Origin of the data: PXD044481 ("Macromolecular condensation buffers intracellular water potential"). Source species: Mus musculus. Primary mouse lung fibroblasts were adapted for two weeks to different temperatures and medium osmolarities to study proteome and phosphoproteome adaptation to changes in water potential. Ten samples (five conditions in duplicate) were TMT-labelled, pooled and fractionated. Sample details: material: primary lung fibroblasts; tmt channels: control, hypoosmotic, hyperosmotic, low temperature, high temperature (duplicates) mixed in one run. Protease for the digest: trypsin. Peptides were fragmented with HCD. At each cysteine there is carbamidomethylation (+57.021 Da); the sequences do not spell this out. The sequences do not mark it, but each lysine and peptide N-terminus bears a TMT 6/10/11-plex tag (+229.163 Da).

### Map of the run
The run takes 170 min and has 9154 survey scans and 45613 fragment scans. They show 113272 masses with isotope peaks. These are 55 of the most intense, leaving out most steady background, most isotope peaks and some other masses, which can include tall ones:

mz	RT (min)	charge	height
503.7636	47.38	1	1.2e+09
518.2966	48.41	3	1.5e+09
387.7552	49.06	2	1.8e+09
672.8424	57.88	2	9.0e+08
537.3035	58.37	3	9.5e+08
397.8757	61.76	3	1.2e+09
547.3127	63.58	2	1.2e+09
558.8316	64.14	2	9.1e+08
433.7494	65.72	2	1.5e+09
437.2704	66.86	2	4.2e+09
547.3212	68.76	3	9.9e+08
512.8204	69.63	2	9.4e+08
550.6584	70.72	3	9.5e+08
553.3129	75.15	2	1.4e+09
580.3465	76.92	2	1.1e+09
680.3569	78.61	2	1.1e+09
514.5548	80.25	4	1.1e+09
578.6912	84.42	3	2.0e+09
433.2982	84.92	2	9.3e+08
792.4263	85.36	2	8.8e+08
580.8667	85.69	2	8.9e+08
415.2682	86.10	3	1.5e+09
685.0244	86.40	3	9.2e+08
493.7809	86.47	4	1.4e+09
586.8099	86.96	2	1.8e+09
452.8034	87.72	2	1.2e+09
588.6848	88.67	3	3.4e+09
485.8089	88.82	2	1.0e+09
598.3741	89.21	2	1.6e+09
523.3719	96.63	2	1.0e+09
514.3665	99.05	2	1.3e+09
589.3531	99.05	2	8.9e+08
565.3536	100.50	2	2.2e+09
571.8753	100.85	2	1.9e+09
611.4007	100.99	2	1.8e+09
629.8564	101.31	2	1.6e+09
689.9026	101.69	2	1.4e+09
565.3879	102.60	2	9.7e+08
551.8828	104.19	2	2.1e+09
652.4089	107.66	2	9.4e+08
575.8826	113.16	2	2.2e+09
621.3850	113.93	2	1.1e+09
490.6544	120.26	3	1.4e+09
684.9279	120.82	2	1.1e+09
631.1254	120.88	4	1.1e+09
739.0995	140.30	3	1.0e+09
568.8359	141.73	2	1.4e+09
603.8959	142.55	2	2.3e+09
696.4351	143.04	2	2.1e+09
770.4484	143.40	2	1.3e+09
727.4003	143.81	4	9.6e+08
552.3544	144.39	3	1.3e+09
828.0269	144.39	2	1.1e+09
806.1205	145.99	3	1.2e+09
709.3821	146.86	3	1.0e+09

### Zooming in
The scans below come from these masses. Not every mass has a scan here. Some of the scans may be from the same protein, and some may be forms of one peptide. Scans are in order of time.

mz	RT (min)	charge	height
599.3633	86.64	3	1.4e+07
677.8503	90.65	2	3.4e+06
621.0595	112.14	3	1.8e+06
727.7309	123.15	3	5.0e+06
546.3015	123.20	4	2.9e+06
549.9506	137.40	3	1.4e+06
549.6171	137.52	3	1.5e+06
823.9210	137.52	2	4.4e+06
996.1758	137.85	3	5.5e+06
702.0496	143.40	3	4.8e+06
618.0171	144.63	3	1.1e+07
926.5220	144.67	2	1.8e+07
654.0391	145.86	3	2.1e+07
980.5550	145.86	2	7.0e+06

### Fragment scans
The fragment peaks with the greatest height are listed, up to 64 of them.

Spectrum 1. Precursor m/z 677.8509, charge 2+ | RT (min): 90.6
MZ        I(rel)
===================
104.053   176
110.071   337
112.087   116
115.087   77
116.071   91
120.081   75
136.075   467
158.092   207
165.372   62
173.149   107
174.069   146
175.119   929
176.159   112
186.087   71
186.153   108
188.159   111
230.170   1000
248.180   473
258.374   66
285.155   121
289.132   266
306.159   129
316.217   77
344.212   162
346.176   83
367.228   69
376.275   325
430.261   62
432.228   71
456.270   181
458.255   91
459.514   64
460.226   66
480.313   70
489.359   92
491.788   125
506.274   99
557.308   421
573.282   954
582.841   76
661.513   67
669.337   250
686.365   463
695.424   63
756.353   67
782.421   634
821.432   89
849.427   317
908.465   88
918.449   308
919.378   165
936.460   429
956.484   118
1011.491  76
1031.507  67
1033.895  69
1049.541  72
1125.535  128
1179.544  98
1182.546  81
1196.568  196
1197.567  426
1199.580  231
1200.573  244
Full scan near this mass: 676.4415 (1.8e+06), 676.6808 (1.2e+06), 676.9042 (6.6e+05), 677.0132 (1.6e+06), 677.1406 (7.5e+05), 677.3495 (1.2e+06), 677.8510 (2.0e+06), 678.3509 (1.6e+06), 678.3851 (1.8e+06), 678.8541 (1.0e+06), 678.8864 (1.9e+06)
Assignments: 104.05 = Imm-M, 112.09 = Imm-R-NH3, 136.08 = Imm-Y, 158.09 = y1-NH3, 175.12 = y1, 230.17 = tag ion, 289.13 = y2-NH3, 306.16 = y2, 316.22 = a1, 344.21 = b1, 430.26 = a2, 458.26 = b2, 506.27 = y4, 573.28 = b3, 669.34 = y5, 686.37 = b4, 782.42 = y6, 821.43 = a5, 849.43 = b5, 908.47 = a6, 918.45 = b6-H2O, 936.46 = b6, 1011.49 = y8, 1049.54 = b7
Candidates, best first:
#1 NNDLYSIMR (99%)
Protein: Aryl hydrocarbon receptor (Ahr, Q3U5D9)

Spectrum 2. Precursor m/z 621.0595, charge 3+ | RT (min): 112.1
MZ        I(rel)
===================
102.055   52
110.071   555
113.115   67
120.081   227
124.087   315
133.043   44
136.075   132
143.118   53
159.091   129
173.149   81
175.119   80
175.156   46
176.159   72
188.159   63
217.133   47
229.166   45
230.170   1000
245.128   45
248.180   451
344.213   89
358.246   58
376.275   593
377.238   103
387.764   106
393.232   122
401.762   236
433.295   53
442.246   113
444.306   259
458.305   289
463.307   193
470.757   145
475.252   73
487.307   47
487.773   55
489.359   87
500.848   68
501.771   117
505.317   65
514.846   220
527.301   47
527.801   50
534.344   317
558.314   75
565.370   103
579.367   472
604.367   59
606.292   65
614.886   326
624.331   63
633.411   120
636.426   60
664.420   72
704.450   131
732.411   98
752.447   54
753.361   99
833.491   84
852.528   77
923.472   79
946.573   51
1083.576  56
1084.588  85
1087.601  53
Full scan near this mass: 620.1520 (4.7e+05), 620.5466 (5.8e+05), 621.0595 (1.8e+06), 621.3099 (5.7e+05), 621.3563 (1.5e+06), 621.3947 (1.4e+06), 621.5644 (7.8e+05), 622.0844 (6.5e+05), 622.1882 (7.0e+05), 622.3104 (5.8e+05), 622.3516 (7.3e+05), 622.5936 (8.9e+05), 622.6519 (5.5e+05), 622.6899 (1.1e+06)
Assignments: 102.06 = Imm-E, 230.17 = tag ion, 344.21 = y5-NH3++, 358.25 = b2++, 376.28 = y1, 401.76 = b3++, 458.31 = b4++, 463.31 = y2, 514.85 = b5++, 534.34 = y3, 579.37 = b6++, 614.89 = b7++, 633.41 = y4, 664.42 = b8++, 704.45 = y5, 833.49 = y6, 946.57 = y7
Candidates, best first:
#1 KQSLLEAVASK (99%)
Protein: Trafficking protein particle complex subunit 12 (Trappc12, Q8K2L8)

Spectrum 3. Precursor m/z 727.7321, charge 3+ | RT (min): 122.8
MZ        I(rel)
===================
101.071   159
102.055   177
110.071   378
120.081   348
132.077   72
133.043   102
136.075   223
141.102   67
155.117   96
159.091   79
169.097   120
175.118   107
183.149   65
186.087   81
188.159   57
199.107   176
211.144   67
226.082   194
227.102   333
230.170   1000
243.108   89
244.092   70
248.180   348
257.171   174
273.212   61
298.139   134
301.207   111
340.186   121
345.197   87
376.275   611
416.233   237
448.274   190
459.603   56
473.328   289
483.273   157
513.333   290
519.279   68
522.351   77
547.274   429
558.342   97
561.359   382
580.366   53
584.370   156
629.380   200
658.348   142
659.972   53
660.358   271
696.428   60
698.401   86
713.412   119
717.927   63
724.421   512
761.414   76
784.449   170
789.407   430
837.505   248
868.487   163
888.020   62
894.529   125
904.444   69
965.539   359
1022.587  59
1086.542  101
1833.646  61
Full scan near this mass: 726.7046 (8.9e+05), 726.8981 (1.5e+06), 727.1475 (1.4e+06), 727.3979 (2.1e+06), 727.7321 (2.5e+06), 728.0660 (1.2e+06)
Assignments: 101.07 = Imm-Q, 102.06 = Imm-E, 110.07 = Imm-H, 120.08 = Imm-F, 136.08 = Imm-Y, 230.17 = tag ion, 257.17 = y2++, 273.21 = a1, 301.21 = b1, 376.28 = y1, 448.27 = b2, 513.33 = y2, 561.36 = b3, 584.37 = y3, 696.43 = a4, 713.41 = y4, 724.42 = b4, 784.45 = y5, 837.51 = b5, 894.53 = b6, 1022.59 = b7
Candidates, best first:
#1 AFLYLGQNNFAEAHK (99%)
Protein: Trafficking protein particle complex subunit 12 (Trappc12, Q8K2L8)

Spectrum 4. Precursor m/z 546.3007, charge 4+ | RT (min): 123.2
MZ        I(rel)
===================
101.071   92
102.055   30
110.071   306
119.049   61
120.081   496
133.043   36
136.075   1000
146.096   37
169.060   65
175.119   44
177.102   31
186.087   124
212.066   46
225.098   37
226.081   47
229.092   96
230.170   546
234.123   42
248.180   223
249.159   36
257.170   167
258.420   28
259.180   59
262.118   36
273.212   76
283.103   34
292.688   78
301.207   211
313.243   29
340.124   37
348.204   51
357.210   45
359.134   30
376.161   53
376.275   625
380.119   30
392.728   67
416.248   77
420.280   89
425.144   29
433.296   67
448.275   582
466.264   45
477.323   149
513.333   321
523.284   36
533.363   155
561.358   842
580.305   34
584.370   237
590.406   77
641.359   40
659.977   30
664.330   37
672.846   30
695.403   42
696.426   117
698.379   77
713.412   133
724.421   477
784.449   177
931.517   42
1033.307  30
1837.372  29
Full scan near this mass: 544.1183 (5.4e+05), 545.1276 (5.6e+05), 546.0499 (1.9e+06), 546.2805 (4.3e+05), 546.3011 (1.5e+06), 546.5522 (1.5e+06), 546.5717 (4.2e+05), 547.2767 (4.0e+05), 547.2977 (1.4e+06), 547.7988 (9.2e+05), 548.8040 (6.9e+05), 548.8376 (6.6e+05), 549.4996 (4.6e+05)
Assignments: 101.07 = Imm-Q, 102.06 = Imm-E, 110.07 = Imm-H, 120.08 = Imm-F, 136.08 = Imm-Y, 186.09 = int. GQ, 229.09 = int. NN, 230.17 = tag ion, 234.12 = int. NF-CO, 257.17 = y2++, 262.12 = int. NF, 273.21 = a1, 292.69 = y3++, 301.21 = b1, 348.20 = y4-H2O++, 357.21 = y4++, 376.16 = int. NNF, 376.28 = y1, 392.73 = y5++, 420.28 = a2, 448.28 = b2, 466.26 = y6++, 513.33 = y2, 523.28 = y7++, 533.36 = a3, 561.36 = b3, 580.31 = y8++, 584.37 = y3, 664.33 = y10-NH3++, 672.85 = y10++, 695.40 = y4-H2O, 696.43 = a4, 713.41 = y4, 724.42 = b4, 784.45 = y5, 931.52 = y6
Candidates, best first:
#1 AFLYLGQNNFAEAHK picked at isotope +1 (99%)
Protein: Trafficking protein particle complex subunit 12 (Trappc12, Q8K2L8)

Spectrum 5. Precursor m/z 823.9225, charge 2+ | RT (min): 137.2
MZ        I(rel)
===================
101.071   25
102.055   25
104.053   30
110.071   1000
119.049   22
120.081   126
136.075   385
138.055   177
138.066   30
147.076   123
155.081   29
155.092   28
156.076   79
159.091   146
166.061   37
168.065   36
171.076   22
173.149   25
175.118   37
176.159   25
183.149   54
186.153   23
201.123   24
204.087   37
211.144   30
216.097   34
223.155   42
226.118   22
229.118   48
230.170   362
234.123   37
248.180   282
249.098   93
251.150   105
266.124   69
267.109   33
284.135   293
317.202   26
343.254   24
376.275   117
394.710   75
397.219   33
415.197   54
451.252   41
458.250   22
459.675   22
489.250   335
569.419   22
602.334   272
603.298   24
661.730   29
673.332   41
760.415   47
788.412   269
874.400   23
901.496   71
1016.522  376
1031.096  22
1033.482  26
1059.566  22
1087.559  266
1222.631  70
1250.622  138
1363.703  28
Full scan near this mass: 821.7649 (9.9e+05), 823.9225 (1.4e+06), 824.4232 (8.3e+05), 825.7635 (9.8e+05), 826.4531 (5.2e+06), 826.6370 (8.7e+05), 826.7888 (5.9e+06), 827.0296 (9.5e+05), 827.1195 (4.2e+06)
Assignments: 101.07 = Imm-Q, 110.07 = Imm-H, 136.08 = Imm-Y, 147.08 = y1, 159.09 = Imm-W, 201.12 = int. DI-CO, 223.16 = int. LH-CO, 229.12 = int. DI, 230.17 = tag ion, 251.15 = int. LH, 266.12 = y2-H2O, 267.11 = y2-NH3, 284.14 = y2, 317.20 = b1, 397.22 = y3, 415.20 = int. DIW, 489.25 = b3, 602.33 = b4, 760.42 = a5, 788.41 = b5, 901.50 = b6, 1016.52 = b7, 1059.57 = a8, 1087.56 = b8, 1222.63 = a9, 1250.62 = b9, 1363.70 = b10
Candidates, best first:
#1 SGDIWLDAYLHQ (99%)
Protein: Fatty acid desaturase 3 (Fads3, Q9JJE7)

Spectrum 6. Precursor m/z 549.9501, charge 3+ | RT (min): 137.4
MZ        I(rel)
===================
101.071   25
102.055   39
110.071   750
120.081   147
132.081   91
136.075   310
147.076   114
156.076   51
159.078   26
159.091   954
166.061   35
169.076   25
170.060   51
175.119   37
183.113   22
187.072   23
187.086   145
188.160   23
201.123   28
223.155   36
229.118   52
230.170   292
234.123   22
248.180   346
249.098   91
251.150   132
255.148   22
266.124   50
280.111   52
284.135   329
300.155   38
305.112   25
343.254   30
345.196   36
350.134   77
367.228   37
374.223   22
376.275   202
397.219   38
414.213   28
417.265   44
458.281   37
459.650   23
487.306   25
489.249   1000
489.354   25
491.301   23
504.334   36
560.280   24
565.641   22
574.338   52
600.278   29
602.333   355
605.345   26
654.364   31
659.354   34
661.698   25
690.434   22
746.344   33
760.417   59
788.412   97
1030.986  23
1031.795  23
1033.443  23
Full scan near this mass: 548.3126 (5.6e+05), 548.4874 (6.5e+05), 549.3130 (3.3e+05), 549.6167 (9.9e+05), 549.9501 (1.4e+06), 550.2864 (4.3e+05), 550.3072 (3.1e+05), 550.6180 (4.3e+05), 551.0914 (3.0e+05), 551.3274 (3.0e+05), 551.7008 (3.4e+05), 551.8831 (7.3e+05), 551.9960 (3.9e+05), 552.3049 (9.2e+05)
Assignments: 101.07 = Imm-Q, 110.07 = Imm-H, 136.08 = Imm-Y, 147.08 = y1, 159.08 = int. DA-CO, 159.09 = Imm-W, 187.07 = int. DA, 201.12 = int. DI-CO, 223.16 = int. LH-CO, 229.12 = int. DI, 230.17 = tag ion, 251.15 = int. LH, 266.12 = y2-H2O, 284.14 = y2, 300.16 = int. LDA, 350.13 = int. DAY, 374.22 = b2, 397.22 = y3, 414.21 = int. YLH, 489.25 = b3, 560.28 = y4, 574.34 = a4, 602.33 = b4, 746.34 = y6, 760.42 = a5, 788.41 = b5
Candidates, best first:
#1 SGDIWLDAYLHQ picked at isotope +1 (99%)
Protein: Fatty acid desaturase 3 (Fads3, Q9JJE7)

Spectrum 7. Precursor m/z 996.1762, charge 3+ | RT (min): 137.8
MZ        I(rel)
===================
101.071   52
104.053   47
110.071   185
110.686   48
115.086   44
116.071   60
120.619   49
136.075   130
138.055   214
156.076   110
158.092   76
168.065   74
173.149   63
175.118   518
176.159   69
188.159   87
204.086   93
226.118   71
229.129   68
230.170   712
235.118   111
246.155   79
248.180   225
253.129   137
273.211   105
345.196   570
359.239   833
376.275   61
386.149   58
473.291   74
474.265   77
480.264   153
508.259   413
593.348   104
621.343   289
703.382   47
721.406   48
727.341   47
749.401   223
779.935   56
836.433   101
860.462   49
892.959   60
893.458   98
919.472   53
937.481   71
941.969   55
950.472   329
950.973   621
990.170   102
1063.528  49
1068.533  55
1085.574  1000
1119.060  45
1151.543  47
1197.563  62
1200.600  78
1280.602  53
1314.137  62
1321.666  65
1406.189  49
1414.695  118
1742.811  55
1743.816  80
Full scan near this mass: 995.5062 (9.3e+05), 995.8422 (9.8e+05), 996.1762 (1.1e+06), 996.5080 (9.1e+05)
Assignments: 101.07 = Imm-Q, 104.05 = Imm-M, 136.08 = Imm-Y, 158.09 = y1-NH3, 175.12 = y1, 226.12 = int. PQ, 229.13 = y2-NH3, 230.17 = tag ion, 246.16 = y2, 345.20 = b1, 359.24 = y3, 386.15 = int. PQC, 473.29 = int. KD, 474.27 = y4, 480.26 = a2, 508.26 = b2, 593.35 = a3, 621.34 = b3, 703.38 = int. TEKD, 721.41 = a4, 727.34 = int. PQCLLD, 749.40 = b4, 836.43 = b5, 860.46 = y7, 892.96 = b11++, 893.46 = b11++ iso1, 919.47 = b6-H2O, 937.48 = b6, 950.47 = b12++, 950.97 = b12++ iso1, 1085.57 = y9, 1197.56 = b8, 1200.60 = y10, 1280.60 = b9-H2O
Candidates, best first:
#1 DYIQSTMETEKDPQCLLDLAR picked at isotope +2 (99%)
Protein: EKC/KEOPS complex subunit Tp53rkb (Tp53rkb, Q99PW4)

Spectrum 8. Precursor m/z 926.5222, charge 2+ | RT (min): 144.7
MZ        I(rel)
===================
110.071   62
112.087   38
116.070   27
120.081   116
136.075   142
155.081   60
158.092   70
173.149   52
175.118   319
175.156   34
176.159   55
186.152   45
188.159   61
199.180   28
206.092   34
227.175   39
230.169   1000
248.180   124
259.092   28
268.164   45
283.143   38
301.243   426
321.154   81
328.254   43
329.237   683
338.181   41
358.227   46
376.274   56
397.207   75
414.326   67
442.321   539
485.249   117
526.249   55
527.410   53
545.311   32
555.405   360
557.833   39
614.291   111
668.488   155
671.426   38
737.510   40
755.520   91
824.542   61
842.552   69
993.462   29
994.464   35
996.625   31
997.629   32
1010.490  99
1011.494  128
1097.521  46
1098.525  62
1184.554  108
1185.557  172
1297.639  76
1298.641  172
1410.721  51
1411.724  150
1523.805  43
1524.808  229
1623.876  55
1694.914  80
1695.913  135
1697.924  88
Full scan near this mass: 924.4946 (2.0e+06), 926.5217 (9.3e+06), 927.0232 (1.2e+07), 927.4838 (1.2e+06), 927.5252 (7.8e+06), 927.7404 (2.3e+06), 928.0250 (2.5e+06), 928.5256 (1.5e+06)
Assignments: 112.09 = Imm-R-NH3, 120.08 = Imm-F, 136.08 = Imm-Y, 155.08 = int. PG, 158.09 = y1-NH3, 175.12 = y1, 199.18 = int. LL-CO, 227.18 = int. LL, 230.17 = tag ion, 259.09 = int. EE, 268.16 = int. PGL, 301.24 = a1, 321.15 = y2-NH3, 329.24 = b1, 338.18 = y2, 397.21 = int. PGLE, 414.33 = a2, 442.32 = b2, 485.25 = y3, 526.25 = int. PGLEE, 527.41 = a3, 555.41 = b3, 614.29 = y4, 668.49 = b4, 737.51 = b5-H2O, 755.52 = b5, 824.54 = b6-H2O, 842.55 = b6, 993.46 = y8-NH3, 994.46 = y8-NH3 iso1, 996.63 = b8, 997.63 = b8 iso1, 1010.49 = y8, 1097.52 = y9, 1098.53 = y9 iso1, 1184.55 = y10, 1297.64 = y11, 1410.72 = y12, 1523.81 = y13
Candidates, best first:
#1 VLLLSSPGLEEFYR (99%)
Protein: Cell cycle and apoptosis regulator protein 2 (Ccar2, Q8VDP4)

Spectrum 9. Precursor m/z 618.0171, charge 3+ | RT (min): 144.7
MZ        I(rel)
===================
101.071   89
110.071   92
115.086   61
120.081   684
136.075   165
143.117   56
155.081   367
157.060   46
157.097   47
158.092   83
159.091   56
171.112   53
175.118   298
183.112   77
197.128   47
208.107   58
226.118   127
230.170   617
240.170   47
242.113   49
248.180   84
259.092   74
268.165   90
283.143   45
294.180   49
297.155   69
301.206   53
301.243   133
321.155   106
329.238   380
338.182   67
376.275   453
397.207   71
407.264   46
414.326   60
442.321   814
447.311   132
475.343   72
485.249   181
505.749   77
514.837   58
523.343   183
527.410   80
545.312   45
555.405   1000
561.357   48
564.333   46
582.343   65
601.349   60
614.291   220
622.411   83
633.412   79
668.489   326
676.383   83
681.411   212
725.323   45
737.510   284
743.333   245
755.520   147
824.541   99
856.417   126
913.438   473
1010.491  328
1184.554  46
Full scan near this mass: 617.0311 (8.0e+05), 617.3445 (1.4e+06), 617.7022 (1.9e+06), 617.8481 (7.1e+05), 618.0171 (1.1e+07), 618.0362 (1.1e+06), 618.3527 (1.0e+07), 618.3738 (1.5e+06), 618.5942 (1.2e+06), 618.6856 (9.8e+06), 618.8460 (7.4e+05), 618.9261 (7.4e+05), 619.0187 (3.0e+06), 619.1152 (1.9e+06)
The same neutral mass as scan 8, in a different charge state and at about the same time. Recurring here: scan 8's b4, b5, y1, y2, y3, y4, y8 and y10.
Assignments: 120.08 = Imm-F, 136.08 = Imm-Y, 143.12 = int. GL-CO, 155.08 = int. PG, 158.09 = y1-NH3, 171.11 = int. GL, 175.12 = y1, 230.17 = tag ion, 242.11 = int. SPG, 259.09 = int. EE, 268.17 = int. PGL, 301.24 = a1, 321.16 = y2-NH3, 329.24 = b1, 338.18 = y2, 397.21 = int. PGLE, 414.33 = a2, 442.32 = b2, 485.25 = y3, 505.75 = y8++, 527.41 = a3, 555.41 = b3, 614.29 = y4, 668.49 = b4, 725.32 = y5-H2O, 737.51 = b5-H2O, 743.33 = y5, 755.52 = b5, 824.54 = b6-H2O, 856.42 = y6, 913.44 = y7, 1010.49 = y8, 1184.55 = y10
Candidates, best first:
#1 VLLLSSPGLEEFYR (99%)
Protein: Cell cycle and apoptosis regulator protein 2 (Ccar2, Q8VDP4)

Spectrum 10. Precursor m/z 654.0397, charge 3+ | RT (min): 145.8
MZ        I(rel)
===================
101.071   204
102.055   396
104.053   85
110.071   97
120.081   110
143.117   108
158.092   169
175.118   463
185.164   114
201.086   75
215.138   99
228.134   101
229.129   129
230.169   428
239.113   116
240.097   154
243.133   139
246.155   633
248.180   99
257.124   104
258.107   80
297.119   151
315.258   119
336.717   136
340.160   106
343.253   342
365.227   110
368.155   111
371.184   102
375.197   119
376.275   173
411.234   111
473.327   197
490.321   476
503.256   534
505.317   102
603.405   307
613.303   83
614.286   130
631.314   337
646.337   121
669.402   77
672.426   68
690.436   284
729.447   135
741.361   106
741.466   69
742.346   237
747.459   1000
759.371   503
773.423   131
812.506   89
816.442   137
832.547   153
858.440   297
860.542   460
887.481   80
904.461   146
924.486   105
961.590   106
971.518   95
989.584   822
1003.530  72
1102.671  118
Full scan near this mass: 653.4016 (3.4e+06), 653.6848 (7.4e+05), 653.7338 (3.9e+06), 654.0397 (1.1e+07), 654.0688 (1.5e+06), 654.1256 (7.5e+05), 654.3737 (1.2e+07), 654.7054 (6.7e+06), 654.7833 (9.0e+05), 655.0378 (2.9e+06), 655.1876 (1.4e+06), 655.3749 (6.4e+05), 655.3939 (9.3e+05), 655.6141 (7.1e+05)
Assignments: 101.07 = Imm-Q, 102.06 = Imm-E, 120.08 = Imm-F, 158.09 = y1-NH3, 175.12 = y1, 201.09 = int. AE, 215.14 = int. LE-CO, 228.13 = int. VQ, 229.13 = y2-NH3, 230.17 = tag ion, 240.10 = int. GAE-H2O, 243.13 = int. LE, 246.16 = y2, 257.12 = int. QQ, 258.11 = int. GAE, 315.26 = a1, 343.25 = b1, 371.18 = y7-H2O++, 375.20 = y3, 490.32 = b2, 503.26 = y5, 603.41 = b3, 613.30 = y6-H2O, 614.29 = y6-NH3, 631.31 = y6, 672.43 = b4-H2O, 690.44 = b4, 729.45 = b5-H2O, 741.36 = y7-H2O, 742.35 = y7-NH3, 747.46 = b5, 759.37 = y7, 832.55 = a6, 858.44 = y8, 860.54 = b6, 961.59 = a7, 971.52 = y9, 989.58 = b7, 1102.67 = b8
Candidates, best first:
#1 LFLSGLELVQQGAEAR (99%)
Protein: EKC/KEOPS complex subunit Tp53rkb (Tp53rkb, Q99PW4)

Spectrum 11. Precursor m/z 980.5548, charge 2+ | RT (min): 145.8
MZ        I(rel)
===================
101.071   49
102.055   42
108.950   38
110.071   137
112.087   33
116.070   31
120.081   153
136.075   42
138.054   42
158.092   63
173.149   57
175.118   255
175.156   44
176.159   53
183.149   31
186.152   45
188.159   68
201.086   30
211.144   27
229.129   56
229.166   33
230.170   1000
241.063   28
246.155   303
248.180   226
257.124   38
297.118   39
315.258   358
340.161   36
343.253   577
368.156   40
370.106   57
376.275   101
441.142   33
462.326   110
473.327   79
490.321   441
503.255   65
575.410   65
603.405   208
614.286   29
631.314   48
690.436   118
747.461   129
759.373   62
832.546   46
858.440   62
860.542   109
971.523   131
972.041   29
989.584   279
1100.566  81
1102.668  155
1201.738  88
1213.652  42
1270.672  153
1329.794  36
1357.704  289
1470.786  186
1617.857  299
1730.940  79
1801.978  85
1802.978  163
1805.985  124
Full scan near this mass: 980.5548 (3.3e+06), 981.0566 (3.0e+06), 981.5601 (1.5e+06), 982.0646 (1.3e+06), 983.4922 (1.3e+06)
Same neutral mass as scan 10, at another charge and at about the same time. Recurring here: that scan's b8, y1, y2, y5, y6, y7, y8 and y9.
Assignments: 101.07 = Imm-Q, 102.06 = Imm-E, 112.09 = Imm-R-NH3, 120.08 = Imm-F, 158.09 = y1-NH3, 175.12 = y1, 201.09 = int. AE, 229.13 = y2-NH3, 230.17 = tag ion, 246.16 = y2, 257.12 = int. QQ, 315.26 = a1, 343.25 = b1, 462.33 = a2, 490.32 = b2, 503.26 = y5, 575.41 = a3, 603.41 = b3, 614.29 = y6-NH3, 631.31 = y6, 690.44 = b4, 747.46 = b5, 759.37 = y7, 832.55 = a6, 858.44 = y8, 860.54 = b6, 971.52 = y9, 972.04 = precursor-NH3++, 989.58 = b7, 1100.57 = y10, 1102.67 = b8, 1201.74 = b9, 1213.65 = y11, 1270.67 = y12, 1329.79 = b10, 1357.70 = y13, 1470.79 = y14, 1617.86 = y15
Candidates, best first:
#1 LFLSGLELVQQGAEAR (99%)
Protein: EKC/KEOPS complex subunit Tp53rkb (Tp53rkb, Q99PW4)

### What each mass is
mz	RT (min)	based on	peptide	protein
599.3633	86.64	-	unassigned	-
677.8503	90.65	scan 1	NNDLYSIMR	Ahr
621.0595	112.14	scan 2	KQSLLEAVASK	Trappc12
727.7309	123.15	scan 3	AFLYLGQNNFAEAHK	Trappc12
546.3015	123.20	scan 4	AFLYLGQNNFAEAHK picked at isotope +1	Trappc12
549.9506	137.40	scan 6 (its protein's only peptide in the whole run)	SGDIWLDAYLHQ picked at isotope +1	Fads3 (rests on one peptide)
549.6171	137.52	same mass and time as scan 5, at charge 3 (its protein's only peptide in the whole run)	SGDIWLDAYLHQ	Fads3 (rests on one peptide)
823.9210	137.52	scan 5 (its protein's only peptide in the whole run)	SGDIWLDAYLHQ	Fads3 (rests on one peptide)
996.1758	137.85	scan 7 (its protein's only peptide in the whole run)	DYIQSTMETEKDPQCLLDLAR picked at isotope +2	Tp53rkb (rests on one peptide)
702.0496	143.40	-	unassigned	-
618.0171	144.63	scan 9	VLLLSSPGLEEFYR	Ccar2
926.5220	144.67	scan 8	VLLLSSPGLEEFYR	Ccar2
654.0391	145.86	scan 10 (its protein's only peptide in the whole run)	LFLSGLELVQQGAEAR	Tp53rkb (rests on one peptide)
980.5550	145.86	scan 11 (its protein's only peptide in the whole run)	LFLSGLELVQQGAEAR	Tp53rkb (rests on one peptide)

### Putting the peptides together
- Scans 2, 3 and 4: 2 peptides of Trafficking protein particle complex subunit 12 (Trappc12, Q8K2L8). These scans cover residues 689-703 and 774-784 of its 797 residues.
- Scans 7, 10 and 11: 2 peptides of EKC/KEOPS complex subunit Tp53rkb (Tp53rkb, Q99PW4). These scans cover residues 22-37 and 115-135 of its 244 residues.